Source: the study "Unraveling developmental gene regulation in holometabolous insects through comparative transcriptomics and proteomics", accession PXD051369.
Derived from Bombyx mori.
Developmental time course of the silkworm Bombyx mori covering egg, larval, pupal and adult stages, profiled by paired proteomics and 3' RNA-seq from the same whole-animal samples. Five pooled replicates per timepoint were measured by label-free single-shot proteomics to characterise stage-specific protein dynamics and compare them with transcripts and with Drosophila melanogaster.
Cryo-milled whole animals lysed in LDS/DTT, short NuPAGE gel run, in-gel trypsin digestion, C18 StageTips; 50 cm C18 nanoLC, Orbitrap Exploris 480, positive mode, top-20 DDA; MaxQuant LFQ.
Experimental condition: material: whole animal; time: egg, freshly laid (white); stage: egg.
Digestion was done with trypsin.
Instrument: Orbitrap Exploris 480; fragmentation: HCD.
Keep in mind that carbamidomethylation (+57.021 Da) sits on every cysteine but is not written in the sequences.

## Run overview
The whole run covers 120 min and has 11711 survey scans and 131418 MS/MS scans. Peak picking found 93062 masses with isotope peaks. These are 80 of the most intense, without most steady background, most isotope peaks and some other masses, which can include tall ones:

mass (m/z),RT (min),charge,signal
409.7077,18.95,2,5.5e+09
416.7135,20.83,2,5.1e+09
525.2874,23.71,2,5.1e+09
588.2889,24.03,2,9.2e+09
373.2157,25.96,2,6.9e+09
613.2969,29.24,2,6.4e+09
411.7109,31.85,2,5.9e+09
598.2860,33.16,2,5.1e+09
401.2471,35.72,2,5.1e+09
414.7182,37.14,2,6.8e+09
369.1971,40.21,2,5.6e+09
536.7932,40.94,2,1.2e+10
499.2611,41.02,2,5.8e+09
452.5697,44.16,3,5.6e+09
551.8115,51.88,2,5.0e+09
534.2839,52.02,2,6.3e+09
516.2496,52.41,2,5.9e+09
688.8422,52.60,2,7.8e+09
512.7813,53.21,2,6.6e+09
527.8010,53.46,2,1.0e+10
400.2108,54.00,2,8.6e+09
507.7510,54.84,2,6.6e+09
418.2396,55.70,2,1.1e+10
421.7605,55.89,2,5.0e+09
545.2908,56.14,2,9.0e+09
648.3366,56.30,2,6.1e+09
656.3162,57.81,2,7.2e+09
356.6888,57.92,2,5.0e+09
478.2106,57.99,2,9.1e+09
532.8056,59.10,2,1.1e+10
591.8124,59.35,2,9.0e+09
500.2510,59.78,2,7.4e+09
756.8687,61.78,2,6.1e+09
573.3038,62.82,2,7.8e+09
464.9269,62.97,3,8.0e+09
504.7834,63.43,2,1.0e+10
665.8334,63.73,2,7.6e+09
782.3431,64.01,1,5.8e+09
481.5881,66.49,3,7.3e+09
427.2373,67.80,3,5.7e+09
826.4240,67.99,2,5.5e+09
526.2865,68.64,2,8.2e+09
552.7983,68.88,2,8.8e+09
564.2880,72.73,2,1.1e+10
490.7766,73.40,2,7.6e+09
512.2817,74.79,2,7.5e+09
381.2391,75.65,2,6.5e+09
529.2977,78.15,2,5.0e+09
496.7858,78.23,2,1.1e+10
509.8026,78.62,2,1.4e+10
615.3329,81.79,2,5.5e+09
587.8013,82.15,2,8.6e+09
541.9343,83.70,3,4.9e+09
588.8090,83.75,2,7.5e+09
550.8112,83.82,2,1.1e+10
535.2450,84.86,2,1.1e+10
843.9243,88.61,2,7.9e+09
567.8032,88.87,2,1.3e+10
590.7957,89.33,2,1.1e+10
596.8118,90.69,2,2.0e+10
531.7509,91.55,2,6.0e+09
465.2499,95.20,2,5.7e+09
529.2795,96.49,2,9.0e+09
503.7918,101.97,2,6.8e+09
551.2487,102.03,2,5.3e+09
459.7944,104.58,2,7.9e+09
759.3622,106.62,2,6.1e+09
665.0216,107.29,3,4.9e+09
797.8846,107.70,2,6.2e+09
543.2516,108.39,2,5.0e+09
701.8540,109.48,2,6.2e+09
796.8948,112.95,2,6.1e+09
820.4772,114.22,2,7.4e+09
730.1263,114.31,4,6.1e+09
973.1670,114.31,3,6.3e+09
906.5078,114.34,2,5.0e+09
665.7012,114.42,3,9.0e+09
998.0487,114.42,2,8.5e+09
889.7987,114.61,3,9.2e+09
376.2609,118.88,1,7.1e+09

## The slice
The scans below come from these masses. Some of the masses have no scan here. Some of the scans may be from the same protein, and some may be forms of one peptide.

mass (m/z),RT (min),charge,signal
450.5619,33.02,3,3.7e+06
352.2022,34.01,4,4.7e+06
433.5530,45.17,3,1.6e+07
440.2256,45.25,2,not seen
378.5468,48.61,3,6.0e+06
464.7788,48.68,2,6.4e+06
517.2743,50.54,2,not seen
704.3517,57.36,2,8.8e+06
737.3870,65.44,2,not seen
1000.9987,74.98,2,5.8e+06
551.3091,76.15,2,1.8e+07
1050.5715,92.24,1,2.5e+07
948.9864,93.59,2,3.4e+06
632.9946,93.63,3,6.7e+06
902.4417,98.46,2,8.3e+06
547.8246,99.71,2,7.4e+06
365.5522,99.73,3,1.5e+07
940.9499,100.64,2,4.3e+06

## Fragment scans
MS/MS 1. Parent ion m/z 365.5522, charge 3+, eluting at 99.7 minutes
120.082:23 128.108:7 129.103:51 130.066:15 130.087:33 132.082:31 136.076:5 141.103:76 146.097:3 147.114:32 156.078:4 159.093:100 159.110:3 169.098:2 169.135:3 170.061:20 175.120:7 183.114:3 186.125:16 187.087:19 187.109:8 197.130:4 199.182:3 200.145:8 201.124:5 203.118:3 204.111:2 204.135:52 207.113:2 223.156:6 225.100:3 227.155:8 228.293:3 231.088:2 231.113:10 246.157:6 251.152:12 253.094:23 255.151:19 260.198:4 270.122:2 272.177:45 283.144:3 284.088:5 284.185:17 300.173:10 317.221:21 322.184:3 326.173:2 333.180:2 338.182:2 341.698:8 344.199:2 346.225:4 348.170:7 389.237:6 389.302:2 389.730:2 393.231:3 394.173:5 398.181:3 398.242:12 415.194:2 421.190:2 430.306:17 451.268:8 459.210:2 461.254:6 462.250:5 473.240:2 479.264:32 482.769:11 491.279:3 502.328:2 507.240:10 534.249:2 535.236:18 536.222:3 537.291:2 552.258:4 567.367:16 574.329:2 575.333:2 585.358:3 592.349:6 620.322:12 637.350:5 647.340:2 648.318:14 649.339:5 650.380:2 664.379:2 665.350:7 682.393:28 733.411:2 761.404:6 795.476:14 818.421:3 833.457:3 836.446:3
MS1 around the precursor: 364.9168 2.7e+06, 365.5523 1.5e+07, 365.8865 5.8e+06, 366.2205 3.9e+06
Candidate sequences:
1) LWLDHLIGK (prob. 99%)
Protein: Hemolin (A0A8R2M820)
Interpreted peaks: 129.103 [y1-H2O] | 130.087 [y1-NH3] | 147.114 [y1] | 159.093 [Imm-W] | 159.110 [y3^2] | 186.125 [y2-H2O] | 187.109 [y2-NH3] | 204.135 [y2] | 223.156 [int(HL-CO)] | 225.100 [int(DH-CO)] | 251.152 [int(HL)] | 253.094 [int(DH)] | 272.177 [a2] | 284.185 [y5^2] | 300.173 [b2] | 317.221 [y3] | 333.180 [b5^2] | 341.698 [y6^2] | 389.237 [y7-H2O^2] | 389.730 [y7-NH3^2] | 398.242 [y7^2] | 430.306 [y4] | 479.264 [int(LDHL)] | 482.769 [y8-NH3^2] | 491.279 [y8^2] | 552.258 [int(WLDH)] | 567.367 [y5] | 637.350 [a5] | 647.340 [b5-H2O] | 664.379 [y6-H2O] | 665.350 [b5] | 682.393 [y6] | 795.476 [y7]

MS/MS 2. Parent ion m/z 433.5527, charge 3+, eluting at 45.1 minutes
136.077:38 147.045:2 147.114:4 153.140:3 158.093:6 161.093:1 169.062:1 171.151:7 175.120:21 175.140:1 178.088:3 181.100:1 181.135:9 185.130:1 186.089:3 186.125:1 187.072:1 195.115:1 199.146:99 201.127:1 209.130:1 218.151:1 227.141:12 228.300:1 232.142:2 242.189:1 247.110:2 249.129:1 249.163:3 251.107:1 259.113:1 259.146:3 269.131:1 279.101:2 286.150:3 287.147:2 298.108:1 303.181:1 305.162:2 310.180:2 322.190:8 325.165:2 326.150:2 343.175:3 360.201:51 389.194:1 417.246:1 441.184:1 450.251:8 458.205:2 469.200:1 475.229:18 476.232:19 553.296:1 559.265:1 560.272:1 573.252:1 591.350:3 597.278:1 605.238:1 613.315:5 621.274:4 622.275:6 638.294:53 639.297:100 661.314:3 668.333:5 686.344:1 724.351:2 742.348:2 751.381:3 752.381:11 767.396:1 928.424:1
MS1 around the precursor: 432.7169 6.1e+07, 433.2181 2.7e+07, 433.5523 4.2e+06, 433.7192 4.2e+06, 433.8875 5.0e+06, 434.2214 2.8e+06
Candidate sequences:
1) LKEGEEYQFR (prob. 99%)
Protein: Hemolin (A0A8R2M820)
Interpreted peaks: 136.077 [Imm-Y] | 158.093 [y1-NH3] | 175.120 [y1] | 242.189 [b2] | 305.162 [y2-NH3] | 322.190 [y2] | 450.251 [y3] | 613.315 [y4] | 668.333 [b6-H2O] | 686.344 [b6] | 724.351 [y5-H2O] | 928.424 [y7]

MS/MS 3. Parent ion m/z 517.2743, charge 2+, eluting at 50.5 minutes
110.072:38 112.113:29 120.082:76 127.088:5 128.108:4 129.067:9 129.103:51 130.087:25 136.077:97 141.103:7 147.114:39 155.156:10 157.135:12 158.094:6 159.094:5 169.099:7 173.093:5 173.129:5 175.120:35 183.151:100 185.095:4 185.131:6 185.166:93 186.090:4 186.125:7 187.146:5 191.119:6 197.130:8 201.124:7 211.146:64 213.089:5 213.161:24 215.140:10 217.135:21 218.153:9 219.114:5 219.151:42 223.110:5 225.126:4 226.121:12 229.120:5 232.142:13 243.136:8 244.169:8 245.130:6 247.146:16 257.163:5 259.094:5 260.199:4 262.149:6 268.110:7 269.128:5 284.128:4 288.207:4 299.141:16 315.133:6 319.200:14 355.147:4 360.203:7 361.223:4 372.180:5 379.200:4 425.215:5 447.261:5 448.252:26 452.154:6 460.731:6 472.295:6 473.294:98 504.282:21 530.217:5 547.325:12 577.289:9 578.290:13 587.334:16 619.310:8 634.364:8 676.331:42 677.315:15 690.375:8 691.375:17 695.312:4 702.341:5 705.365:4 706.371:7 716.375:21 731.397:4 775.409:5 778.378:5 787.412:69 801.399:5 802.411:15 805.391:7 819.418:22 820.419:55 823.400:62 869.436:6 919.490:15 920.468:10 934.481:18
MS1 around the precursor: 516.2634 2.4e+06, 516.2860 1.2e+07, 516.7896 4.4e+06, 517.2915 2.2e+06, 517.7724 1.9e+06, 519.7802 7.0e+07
Candidate sequences:
1) VFAENLQGR (prob. 90%)
Protein: Hemolin (A0A8R2M820)
Interpreted peaks: 120.082 [Imm-F] | 158.094 [y1-NH3] | 175.120 [y1] | 219.151 [a2] | 232.142 [y2] | 247.146 [b2] | 360.203 [y3] | 587.334 [y5] | 716.375 [y6] | 787.412 [y7] | 802.411 [b7] | 934.481 [y8]
Further peaks fit a co-eluting peptide: LVEIEETAK/2 at m/z 516.29, with 147.114 [y1] | 213.161 [b2] | 218.153 [y2] | 319.200 [y3] | 577.289 [y5] | 690.375 [y6] | 819.418 [y7]

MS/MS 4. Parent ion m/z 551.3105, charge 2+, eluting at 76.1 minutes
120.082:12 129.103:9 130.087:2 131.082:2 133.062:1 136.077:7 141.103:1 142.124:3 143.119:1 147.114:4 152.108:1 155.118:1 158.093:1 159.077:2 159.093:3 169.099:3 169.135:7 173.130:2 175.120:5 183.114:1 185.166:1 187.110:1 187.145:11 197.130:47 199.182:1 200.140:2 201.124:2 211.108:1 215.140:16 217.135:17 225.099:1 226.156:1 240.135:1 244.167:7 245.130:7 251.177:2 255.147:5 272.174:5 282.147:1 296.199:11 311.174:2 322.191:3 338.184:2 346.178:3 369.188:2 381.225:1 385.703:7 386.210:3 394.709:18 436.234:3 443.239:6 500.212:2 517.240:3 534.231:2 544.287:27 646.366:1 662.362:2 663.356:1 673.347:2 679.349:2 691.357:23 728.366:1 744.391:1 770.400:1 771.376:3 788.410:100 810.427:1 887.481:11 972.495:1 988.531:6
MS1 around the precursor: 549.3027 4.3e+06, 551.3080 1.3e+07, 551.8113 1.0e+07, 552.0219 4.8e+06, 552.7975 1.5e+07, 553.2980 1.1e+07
Candidate sequences:
1) ITVPFTGNPR (prob. 99%)
Protein: Hemolin (A0A8R2M820)
Interpreted peaks: 120.082 [Imm-F] | 131.082 [int(TG-CO)] | 158.093 [y1-NH3] | 159.077 [int(TG)] | 173.130 [int(TV-CO)] | 175.120 [y1] | 183.114 [int(TV-H2O)] | 187.145 [a2] | 197.130 [b2-H2O] | 201.124 [int(TV)] | 215.140 [b2] | 217.135 [int(PF-CO)] | 245.130 [int(PF)] | 255.147 [y2-NH3] | 272.174 [y2] | 296.199 [b3-H2O] | 346.178 [y6^2] | 369.188 [y3-NH3] | 385.703 [y7-H2O^2] | 394.709 [y7^2] | 443.239 [y4] | 544.287 [y5] | 673.347 [y6-H2O] | 691.357 [y6] | 770.400 [y7-H2O] | 788.410 [y7] | 887.481 [y8] | 988.531 [y9]

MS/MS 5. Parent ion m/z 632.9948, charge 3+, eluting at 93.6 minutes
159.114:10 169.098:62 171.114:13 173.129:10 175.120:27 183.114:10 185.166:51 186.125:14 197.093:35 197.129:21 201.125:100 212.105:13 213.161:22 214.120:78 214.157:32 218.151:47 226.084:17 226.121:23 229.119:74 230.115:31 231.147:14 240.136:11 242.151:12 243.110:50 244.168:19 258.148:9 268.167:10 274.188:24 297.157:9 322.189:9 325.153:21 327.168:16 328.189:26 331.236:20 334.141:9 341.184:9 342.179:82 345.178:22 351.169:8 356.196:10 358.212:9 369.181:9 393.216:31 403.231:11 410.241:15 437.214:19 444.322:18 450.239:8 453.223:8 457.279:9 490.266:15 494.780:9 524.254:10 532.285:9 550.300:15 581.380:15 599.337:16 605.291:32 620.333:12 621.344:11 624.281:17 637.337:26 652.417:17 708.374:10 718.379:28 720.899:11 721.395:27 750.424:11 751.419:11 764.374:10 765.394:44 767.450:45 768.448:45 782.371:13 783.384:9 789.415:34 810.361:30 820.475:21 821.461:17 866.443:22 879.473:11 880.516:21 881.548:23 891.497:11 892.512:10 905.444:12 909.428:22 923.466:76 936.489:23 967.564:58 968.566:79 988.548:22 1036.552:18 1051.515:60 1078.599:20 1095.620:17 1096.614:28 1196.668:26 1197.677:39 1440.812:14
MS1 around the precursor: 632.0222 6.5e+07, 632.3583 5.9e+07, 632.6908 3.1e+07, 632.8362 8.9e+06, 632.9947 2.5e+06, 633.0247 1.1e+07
Candidate sequences:
1) DLSHGGGWVPAVTYVNPK (prob. 99%)
Protein: Hemolin (A0A8R2M820)
Interpreted peaks: 201.125 [a2] | 229.119 [b2] | 244.168 [y2] | 341.184 [y3-NH3] | 358.212 [y3] | 457.279 [y4] | 494.780 [y9^2] | 620.333 [y5] | 624.281 [b7] | 721.395 [y6] | 810.361 [b8] | 820.475 [y7] | 891.497 [y8] | 909.428 [b9] | 988.548 [y9]

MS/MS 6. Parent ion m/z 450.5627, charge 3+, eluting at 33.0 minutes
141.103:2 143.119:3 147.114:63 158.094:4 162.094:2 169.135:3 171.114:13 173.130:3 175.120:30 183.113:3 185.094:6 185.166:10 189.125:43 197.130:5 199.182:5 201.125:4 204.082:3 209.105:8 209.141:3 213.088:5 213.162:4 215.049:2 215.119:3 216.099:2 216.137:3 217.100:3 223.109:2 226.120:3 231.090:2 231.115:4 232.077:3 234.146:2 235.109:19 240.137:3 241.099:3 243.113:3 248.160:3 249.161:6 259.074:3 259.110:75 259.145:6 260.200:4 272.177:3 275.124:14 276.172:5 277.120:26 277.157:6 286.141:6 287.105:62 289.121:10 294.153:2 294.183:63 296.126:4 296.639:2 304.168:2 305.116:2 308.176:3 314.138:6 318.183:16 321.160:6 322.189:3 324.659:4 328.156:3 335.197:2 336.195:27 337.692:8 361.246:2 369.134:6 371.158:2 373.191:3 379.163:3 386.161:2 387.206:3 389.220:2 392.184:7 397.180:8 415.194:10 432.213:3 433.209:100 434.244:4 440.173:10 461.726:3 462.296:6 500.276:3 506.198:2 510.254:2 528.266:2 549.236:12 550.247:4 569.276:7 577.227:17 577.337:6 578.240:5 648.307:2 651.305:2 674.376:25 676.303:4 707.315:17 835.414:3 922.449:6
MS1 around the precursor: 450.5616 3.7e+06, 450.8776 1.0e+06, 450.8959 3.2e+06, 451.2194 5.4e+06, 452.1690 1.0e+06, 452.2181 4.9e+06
Candidate sequences:
1) ACHAHVPDTTLK (prob. 99%)
Protein: Hemolin (A0A8R2M820)
Interpreted peaks: 147.114 [y1] | 204.082 [a2] | 232.077 [b2] | 260.200 [y2] | 289.121 [b5^2] | 337.692 [y6^2] | 361.246 [y3] | 369.134 [b3] | 440.173 [b4] | 462.296 [y4] | 549.236 [a5] | 577.227 [b5] | 648.307 [a6] | 674.376 [y6] | 676.303 [b6]

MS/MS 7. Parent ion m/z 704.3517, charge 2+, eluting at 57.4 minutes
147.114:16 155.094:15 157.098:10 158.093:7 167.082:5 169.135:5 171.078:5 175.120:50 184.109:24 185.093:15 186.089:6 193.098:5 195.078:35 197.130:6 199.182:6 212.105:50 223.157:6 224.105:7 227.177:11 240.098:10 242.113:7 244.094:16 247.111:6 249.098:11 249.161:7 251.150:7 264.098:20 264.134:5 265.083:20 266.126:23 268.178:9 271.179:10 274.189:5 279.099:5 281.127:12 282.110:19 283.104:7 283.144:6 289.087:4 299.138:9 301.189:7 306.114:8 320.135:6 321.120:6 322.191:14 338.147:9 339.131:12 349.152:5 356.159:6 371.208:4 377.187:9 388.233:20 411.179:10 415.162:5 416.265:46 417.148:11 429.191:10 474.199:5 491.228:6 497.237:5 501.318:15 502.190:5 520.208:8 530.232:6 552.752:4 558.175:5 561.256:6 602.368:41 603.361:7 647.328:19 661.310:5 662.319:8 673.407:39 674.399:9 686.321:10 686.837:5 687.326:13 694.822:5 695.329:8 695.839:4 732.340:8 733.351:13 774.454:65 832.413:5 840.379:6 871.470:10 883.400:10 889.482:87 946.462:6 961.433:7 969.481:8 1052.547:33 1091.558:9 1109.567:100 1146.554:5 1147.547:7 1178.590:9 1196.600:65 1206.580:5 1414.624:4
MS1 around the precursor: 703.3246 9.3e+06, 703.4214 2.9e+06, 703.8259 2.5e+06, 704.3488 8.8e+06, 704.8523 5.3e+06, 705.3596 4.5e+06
Candidate sequences:
1) NPSGYDTATINVR (prob. 99%)
Protein: Hemolin (A0A8R2M820)
Interpreted peaks: 157.098 [int(PS-CO)] | 158.093 [y1-NH3] | 167.082 [int(PS-H2O)] | 175.120 [y1] | 184.109 [a2] | 185.093 [int(PS)] | 195.078 [b2-NH3] | 212.105 [b2] | 224.105 [int(PSG-H2O)] | 242.113 [int(PSG)] | 274.189 [y2] | 279.099 [int(YD)] | 281.127 [b3-H2O] | 282.110 [b3-NH3] | 299.138 [b3] | 338.147 [b4-H2O] | 339.131 [b4-NH3] | 356.159 [b4] | 371.208 [y3-NH3] | 388.233 [y3] | 501.318 [y4] | 520.208 [int(PSGYD)] | 602.368 [y5] | 647.328 [y12^2] | 673.407 [y6] | 695.839 [p-NH3^2] | 774.454 [y7] | 871.470 [y8-H2O] | 889.482 [y8] | 1052.547 [y9] | 1091.558 [y10-H2O] | 1109.567 [y10] | 1178.590 [y11-H2O] | 1196.600 [y11]

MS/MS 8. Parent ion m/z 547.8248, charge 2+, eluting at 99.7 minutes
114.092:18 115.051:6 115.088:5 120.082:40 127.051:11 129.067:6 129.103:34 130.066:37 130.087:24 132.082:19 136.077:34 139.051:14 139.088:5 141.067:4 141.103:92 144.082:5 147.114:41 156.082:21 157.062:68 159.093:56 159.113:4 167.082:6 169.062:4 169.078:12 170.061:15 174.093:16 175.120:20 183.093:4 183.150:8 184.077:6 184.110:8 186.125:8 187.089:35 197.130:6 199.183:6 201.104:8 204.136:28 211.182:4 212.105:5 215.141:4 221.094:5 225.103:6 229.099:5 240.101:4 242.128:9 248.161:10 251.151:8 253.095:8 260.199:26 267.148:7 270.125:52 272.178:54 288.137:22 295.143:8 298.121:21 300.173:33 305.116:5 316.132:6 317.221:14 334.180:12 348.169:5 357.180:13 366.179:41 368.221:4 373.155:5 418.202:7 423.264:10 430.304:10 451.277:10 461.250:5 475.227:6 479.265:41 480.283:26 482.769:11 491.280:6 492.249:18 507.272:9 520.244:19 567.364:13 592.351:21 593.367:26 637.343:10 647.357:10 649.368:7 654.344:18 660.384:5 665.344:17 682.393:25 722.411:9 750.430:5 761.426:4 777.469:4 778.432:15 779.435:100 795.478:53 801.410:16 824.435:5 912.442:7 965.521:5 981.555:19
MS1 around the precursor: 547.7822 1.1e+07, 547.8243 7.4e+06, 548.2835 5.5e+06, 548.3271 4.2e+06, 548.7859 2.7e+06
The same neutral mass as scan 1, in a different charge state and at about the same time. Recurring here: that scan's y1, y2, y3, y4, y5, y6, y7 and y8^2.
Candidate sequences:
1) LWLDHLIGK (prob. 99%)
Protein: Hemolin (A0A8R2M820)
Interpreted peaks: 129.103 [y1-H2O] | 130.087 [y1-NH3] | 147.114 [y1] | 159.093 [Imm-W] | 186.125 [y2-H2O] | 204.136 [y2] | 272.178 [a2] | 300.173 [b2] | 317.221 [y3] | 366.179 [int(LDH)] | 430.304 [y4] | 479.265 [int(LDHL)] | 482.769 [y8-NH3^2] | 491.280 [y8^2] | 567.364 [y5] | 665.344 [b5] | 682.393 [y6] | 750.430 [a6] | 777.469 [y7-H2O] | 778.432 [b6] | 795.478 [y7] | 981.555 [y8]

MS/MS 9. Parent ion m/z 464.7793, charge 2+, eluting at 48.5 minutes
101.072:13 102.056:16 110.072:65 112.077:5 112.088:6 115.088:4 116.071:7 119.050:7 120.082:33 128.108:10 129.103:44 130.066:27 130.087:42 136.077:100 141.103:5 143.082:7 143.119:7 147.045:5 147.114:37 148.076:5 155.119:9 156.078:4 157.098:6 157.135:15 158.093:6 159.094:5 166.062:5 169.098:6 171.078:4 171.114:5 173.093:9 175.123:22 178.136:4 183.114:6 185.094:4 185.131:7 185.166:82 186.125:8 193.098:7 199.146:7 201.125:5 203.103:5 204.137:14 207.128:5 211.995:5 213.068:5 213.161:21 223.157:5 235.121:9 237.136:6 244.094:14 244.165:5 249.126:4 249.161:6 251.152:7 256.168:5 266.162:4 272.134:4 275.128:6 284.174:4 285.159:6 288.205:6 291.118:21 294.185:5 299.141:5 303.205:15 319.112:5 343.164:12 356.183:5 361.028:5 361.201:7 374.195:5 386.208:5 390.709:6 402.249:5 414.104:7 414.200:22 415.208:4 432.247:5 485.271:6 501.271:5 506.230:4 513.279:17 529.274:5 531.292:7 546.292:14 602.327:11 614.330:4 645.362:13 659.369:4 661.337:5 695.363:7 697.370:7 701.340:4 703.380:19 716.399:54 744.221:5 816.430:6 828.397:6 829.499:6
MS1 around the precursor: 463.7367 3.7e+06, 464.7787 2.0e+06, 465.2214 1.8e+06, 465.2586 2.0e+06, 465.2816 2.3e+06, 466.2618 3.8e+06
Candidate sequences:
1) VIAVNEVGK (prob. 99%)
Protein: Hemolin (A0A8R2M820)
Interpreted peaks: 102.056 [Imm-E] | 129.103 [y1-H2O] | 130.087 [y1-NH3] | 147.114 [y1] | 185.166 [a2] | 186.125 [y2-H2O] | 204.137 [y2] | 213.161 [b2] | 285.159 [int(AVN)] | 303.205 [y3] | 343.164 [int(VNE)] | 414.200 [int(AVNE)] | 432.247 [y4] | 546.292 [y5] | 645.362 [y6] | 716.399 [y7]

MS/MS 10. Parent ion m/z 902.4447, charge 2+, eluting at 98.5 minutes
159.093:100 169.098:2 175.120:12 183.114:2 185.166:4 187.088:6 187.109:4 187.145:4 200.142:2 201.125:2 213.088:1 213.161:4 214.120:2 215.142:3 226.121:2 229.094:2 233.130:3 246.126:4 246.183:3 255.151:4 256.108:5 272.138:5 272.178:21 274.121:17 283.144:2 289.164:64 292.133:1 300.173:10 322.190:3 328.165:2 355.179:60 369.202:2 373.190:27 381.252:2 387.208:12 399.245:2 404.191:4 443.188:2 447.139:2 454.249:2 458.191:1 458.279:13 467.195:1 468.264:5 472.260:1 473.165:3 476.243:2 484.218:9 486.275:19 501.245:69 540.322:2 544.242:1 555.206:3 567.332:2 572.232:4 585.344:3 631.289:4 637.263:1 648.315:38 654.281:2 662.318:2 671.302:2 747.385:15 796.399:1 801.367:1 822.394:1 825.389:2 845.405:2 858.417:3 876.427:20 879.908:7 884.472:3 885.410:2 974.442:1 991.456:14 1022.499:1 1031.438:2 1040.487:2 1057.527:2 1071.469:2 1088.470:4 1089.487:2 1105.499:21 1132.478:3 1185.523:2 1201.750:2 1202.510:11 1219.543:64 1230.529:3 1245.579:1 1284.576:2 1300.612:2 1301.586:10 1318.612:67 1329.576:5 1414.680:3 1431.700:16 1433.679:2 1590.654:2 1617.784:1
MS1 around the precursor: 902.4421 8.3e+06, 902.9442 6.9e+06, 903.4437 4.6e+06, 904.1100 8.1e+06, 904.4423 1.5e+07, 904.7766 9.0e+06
Candidate sequences:
1) VSWIVNNDEVFPDNR (prob. 99%)
Protein: Hemolin (A0A8R2M820)
Interpreted peaks: 159.093 [Imm-W] | 169.098 [b2-H2O] | 175.120 [y1] | 185.166 [int(IV-CO)] | 187.109 [b2] | 213.088 [int(PD)] | 213.161 [int(IV)] | 214.120 [int(VN)] | 229.094 [int(NN)] | 246.126 [int(SW-CO)] | 256.108 [int(SW-H2O)] | 272.138 [y2-NH3] | 272.178 [int(WI-CO)] | 274.121 [int(SW)] | 289.164 [y2] | 300.173 [int(WI)] | 328.165 [int(VNN)] | 355.179 [b3-H2O] | 373.190 [b3] | 387.208 [int(SWI)] | 399.245 [int(WIV)] | 404.191 [y3] | 458.191 [int(NDEV)] | 458.279 [a4] | 468.264 [b4-H2O] | 473.165 [int(NNDE)] | 484.218 [y4-NH3] | 486.275 [b4] | 501.245 [y4] | 567.332 [b5-H2O] | 585.344 [b5] | 631.289 [y5-NH3] | 648.315 [y5] | 747.385 [y6] | 796.399 [b7-NH3] | 858.417 [y7-H2O] | 876.427 [y7] | 991.456 [y8] | 1088.470 [y9-NH3] | 1105.499 [y9] | 1202.510 [y10-NH3] | 1219.543 [y10] | 1300.612 [y11-H2O] | 1301.586 [y11-NH3] | 1318.612 [y11] | 1414.680 [y12-NH3] | 1431.700 [y12] | 1617.784 [y13]

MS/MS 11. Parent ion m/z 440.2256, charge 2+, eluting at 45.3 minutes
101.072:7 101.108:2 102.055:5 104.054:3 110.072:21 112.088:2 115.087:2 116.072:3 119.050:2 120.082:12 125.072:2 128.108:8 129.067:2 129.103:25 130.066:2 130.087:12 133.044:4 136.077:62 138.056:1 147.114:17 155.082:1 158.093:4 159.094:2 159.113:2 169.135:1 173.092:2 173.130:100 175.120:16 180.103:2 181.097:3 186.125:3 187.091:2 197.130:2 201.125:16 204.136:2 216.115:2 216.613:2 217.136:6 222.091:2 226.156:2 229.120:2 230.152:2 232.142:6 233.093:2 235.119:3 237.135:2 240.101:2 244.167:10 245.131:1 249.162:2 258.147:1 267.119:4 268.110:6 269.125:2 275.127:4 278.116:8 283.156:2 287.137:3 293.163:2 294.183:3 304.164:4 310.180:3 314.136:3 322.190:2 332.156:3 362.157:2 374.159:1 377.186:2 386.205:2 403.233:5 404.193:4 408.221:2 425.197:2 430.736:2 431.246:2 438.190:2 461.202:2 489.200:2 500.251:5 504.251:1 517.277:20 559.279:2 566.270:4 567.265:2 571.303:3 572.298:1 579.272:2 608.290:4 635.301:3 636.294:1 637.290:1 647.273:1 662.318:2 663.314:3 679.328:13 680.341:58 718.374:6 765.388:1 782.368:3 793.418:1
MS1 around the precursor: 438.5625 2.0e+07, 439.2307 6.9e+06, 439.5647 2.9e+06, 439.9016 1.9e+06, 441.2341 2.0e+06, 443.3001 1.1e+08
Candidate sequences:
1) TVAGFCPK (prob. 95%)
Protein: Hemolin (A0A8R2M820)
Interpreted peaks: 101.108 [Imm-K] | 120.082 [Imm-F] | 129.103 [y1-H2O] | 130.087 [y1-NH3] | 133.044 [Imm-C(cam)] | 147.114 [y1] | 173.130 [a2] | 201.125 [b2] | 226.156 [y2-H2O] | 244.167 [y2] | 608.290 [y5] | 679.328 [y6]

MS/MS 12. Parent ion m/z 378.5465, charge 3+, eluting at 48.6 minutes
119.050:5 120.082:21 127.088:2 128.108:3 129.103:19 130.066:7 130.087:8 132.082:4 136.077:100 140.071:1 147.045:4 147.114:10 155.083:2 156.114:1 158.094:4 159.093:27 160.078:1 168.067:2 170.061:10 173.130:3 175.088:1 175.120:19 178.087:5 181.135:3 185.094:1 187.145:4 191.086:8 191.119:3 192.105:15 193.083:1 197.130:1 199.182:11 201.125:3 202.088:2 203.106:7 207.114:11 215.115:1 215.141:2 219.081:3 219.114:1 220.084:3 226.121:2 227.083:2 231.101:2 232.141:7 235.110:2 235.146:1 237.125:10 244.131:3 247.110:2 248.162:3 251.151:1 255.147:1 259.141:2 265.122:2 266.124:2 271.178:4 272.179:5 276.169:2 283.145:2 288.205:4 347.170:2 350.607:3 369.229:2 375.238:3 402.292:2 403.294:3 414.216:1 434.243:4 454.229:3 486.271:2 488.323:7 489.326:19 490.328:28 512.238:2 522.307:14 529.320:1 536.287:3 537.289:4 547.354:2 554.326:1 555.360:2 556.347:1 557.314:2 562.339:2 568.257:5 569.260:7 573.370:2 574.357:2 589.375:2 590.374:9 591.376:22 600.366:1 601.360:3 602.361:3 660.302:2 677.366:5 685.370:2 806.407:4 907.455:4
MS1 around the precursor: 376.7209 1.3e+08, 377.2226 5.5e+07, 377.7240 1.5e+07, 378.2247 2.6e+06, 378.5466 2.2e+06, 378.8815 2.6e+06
Candidate sequences:
1) LITEDKWTK (prob. 90%)
Protein: Hemolin (A0A8R2M820)
Interpreted peaks: 129.103 [y1-H2O] | 130.087 [y1-NH3] | 147.114 [y1] | 159.093 [Imm-W] | 199.182 [a2] | 248.162 [y2] | 434.243 [y3] | 454.229 [y7^2] | 562.339 [y4] | 677.366 [y5] | 806.407 [y6] | 907.455 [y7]

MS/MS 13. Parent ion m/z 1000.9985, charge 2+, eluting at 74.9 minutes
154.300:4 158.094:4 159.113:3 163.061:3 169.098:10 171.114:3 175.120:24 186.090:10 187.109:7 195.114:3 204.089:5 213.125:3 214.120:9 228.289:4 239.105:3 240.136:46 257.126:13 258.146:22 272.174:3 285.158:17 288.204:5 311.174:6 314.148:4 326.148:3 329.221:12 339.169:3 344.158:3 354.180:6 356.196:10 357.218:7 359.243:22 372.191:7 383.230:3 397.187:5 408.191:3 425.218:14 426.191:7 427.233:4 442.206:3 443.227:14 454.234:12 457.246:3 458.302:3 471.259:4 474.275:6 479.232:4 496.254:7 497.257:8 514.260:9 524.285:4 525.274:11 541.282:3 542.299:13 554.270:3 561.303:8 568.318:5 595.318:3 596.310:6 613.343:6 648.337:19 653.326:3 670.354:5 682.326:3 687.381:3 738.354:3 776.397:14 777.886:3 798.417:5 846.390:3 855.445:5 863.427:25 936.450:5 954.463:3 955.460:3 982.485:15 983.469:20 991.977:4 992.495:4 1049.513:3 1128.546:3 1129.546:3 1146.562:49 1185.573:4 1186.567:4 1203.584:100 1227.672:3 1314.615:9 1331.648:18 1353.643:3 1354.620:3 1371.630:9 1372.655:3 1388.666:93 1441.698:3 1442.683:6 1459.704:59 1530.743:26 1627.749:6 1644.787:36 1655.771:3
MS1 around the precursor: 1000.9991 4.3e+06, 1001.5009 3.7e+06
Candidate sequences:
1) VSAVNAAGQGPWSQSSDAIR (prob. 99%)
Protein: Hemolin (A0A8R2M820)
Interpreted peaks: 158.094 [y1-NH3] | 159.113 [a2] | 169.098 [b2-H2O] | 171.114 [int(AV)] | 175.120 [y1] | 186.090 [int(NA)] | 187.109 [b2] | 214.120 [int(VN)] | 240.136 [b3-H2O] | 257.126 [int(NAA)] | 258.146 [b3] | 285.158 [int(AVN)] | 288.204 [y2] | 314.148 [int(NAAG)] | 329.221 [a4] | 356.196 [int(AVNA)] | 357.218 [b4] | 359.243 [y3] | 372.191 [int(SAVN)] | 454.234 [b5-NH3] | 457.246 [y4-NH3] | 471.259 [b5] | 474.275 [y4] | 524.285 [b6-H2O] | 525.274 [b6-NH3] | 542.299 [b6] | 561.303 [y5] | 595.318 [b7-H2O] | 596.310 [b7-NH3] | 648.337 [y6] | 653.326 [b8-NH3] | 670.354 [b8] | 776.397 [y7] | 798.417 [b9] | 855.445 [b10] | 863.427 [y8] | 992.495 [p-NH3^2] | 1049.513 [y9] | 1128.546 [y10-H2O] | 1129.546 [y10-NH3] | 1146.562 [y10] | 1185.573 [y11-H2O] | 1186.567 [y11-NH3] | 1203.584 [y11] | 1314.615 [y12-NH3] | 1331.648 [y12] | 1371.630 [y13-NH3] | 1388.666 [y13] | 1441.698 [y14-H2O] | 1442.683 [y14-NH3] | 1459.704 [y14] | 1530.743 [y15] | 1627.749 [y16-NH3] | 1644.787 [y16]

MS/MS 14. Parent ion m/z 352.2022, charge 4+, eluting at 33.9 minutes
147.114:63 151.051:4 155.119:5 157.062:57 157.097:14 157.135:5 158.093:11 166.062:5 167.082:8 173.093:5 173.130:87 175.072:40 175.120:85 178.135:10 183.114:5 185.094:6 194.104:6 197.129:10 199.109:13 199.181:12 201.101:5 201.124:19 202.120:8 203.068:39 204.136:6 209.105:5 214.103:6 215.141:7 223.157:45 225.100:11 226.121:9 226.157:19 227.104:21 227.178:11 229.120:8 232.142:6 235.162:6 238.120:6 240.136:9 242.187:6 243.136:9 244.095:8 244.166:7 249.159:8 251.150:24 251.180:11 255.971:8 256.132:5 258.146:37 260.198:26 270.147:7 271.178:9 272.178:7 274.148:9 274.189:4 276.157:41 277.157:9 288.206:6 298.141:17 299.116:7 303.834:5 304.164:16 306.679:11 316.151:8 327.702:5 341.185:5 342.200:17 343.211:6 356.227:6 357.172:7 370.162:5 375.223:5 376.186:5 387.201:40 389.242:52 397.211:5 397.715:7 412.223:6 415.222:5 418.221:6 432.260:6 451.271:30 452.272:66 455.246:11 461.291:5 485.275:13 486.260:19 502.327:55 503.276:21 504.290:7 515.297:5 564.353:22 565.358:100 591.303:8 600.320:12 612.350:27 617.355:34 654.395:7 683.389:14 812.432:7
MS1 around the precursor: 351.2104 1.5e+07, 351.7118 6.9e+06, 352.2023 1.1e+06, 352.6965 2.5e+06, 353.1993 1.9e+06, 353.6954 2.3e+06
Candidate sequences:
1) LKPSAPEAPKPDR (prob. 99%)
Protein: Hemolin (A0A8R2M820)
Interpreted peaks: 158.093 [y1-NH3] | 175.120 [y1] | 194.104 [y3^2] | 242.187 [b2] | 249.159 [b5^2] | 303.834 [y8^3] | 306.679 [y5^2] | 342.200 [y6^2] | 387.201 [y3] | 397.715 [y7-H2O^2] | 455.246 [y8^2] | 515.297 [y4] | 612.350 [y5] | 683.389 [y6] | 812.432 [y7]

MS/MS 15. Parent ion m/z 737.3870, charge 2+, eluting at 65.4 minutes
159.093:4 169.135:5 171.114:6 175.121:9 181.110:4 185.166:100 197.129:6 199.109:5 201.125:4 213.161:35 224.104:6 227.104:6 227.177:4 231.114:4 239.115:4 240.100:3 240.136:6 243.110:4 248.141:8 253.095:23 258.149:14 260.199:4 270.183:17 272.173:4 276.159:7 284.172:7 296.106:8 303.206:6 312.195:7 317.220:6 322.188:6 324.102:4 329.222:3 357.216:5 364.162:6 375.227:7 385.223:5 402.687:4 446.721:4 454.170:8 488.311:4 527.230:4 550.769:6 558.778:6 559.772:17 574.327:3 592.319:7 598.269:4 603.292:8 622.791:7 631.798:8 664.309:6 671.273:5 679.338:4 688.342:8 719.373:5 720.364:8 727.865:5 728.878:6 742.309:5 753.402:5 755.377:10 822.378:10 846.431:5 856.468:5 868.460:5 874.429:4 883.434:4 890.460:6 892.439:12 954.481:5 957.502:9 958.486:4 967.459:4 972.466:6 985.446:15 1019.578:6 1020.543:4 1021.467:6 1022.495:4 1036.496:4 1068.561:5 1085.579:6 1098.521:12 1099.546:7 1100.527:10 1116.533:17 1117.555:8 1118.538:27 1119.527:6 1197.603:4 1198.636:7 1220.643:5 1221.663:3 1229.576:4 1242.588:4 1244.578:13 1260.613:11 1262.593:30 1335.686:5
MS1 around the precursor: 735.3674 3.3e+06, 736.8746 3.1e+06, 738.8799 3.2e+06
Candidate sequences:
1) HDGGSPITGYIVEK with an M+1 precursor (prob. 90%)
Protein: Hemolin (A0A8R2M820)
Interpreted peaks: 253.095 [b2] | 258.149 [y2-H2O] | 276.159 [y2] | 357.216 [y3-H2O] | 375.227 [y3] | 402.687 [b9-H2O^2] | 454.170 [b5] | 488.311 [y4] | 664.309 [b7] | 727.865 [p-H2O^2] | 822.378 [b9] | 985.446 [b10] | 1019.578 [y9] | 1098.521 [b11] | 1197.603 [b12] | 1220.643 [y12] | 1335.686 [y13]

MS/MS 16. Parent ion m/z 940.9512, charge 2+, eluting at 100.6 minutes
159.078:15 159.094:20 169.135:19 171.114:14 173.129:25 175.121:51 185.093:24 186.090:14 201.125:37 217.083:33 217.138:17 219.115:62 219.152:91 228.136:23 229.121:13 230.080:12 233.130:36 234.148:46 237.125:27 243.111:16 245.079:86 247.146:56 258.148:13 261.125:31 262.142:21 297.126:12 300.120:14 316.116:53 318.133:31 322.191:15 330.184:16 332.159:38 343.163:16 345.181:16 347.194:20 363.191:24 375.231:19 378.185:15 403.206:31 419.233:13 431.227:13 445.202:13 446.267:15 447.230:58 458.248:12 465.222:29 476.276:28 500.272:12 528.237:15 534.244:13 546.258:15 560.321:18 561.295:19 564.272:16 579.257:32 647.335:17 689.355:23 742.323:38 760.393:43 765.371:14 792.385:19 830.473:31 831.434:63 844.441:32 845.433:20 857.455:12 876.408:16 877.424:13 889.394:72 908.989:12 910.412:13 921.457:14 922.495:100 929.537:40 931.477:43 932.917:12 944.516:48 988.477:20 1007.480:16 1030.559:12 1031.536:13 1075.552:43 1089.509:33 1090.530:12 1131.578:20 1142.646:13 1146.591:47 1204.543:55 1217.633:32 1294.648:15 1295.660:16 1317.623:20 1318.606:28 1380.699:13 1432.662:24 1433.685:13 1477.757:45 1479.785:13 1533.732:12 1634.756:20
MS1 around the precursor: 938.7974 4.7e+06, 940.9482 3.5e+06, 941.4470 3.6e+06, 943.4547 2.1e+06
Candidate sequences:
1) FVTTDIDTVFYNSCAK (prob. 90%)
Protein: Hemolin (A0A8R2M820)
Interpreted peaks: 201.125 [y2-NH3] | 219.152 [a2] | 247.146 [b2] | 300.120 [int(TTD-H2O)] | 318.133 [int(TTD)] | 330.184 [b3-H2O] | 378.185 [y3] | 431.227 [b4-H2O] | 465.222 [y4] | 546.258 [b5-H2O] | 564.272 [b5] | 579.257 [y5] | 742.323 [y6] | 792.385 [b7] | 889.394 [y7] | 988.477 [y8] | 1089.509 [y9] | 1204.543 [y10] | 1317.623 [y11] | 1432.662 [y12] | 1634.756 [y14]

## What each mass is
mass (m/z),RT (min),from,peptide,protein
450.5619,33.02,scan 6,ACHAHVPDTTLK,Hemolin (A0A8R2M820)
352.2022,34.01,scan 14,LKPSAPEAPKPDR,Hemolin (A0A8R2M820)
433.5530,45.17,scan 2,LKEGEEYQFR,Hemolin (A0A8R2M820)
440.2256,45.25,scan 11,TVAGFCPK,Hemolin (A0A8R2M820)
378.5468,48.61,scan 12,LITEDKWTK,Hemolin (A0A8R2M820)
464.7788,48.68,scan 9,VIAVNEVGK,Hemolin (A0A8R2M820)
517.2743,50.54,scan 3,VFAENLQGR,Hemolin (A0A8R2M820)
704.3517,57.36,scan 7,NPSGYDTATINVR,Hemolin (A0A8R2M820)
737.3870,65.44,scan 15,HDGGSPITGYIVEK with an M+1 precursor,Hemolin (A0A8R2M820)
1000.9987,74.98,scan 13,VSAVNAAGQGPWSQSSDAIR,Hemolin (A0A8R2M820)
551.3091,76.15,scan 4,ITVPFTGNPR,Hemolin (A0A8R2M820)
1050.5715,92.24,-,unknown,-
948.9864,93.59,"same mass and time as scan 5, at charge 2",DLSHGGGWVPAVTYVNPK,Hemolin (A0A8R2M820)
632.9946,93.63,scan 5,DLSHGGGWVPAVTYVNPK,Hemolin (A0A8R2M820)
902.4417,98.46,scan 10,VSWIVNNDEVFPDNR,Hemolin (A0A8R2M820)
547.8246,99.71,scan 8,LWLDHLIGK,Hemolin (A0A8R2M820)
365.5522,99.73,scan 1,LWLDHLIGK,Hemolin (A0A8R2M820)
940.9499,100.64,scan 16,FVTTDIDTVFYNSCAK,Hemolin (A0A8R2M820)

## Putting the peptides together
- Scans 1, 2, 3, 4, 5, 6, 7, 8, 9, 10, 11, 12, 13, 14, 15 and 16: 15 peptides of Hemolin (A0A8R2M820). These scans cover residues 6954-6971, 6990-6998, 7120-7128, 7263-7270, 7412-7424, 7478-7496, 7594-7606, 7736-7749, 7751-7771, 7785-7804, 7833-7842, 7845-7859 and 7862-7877 of its 9878 residues.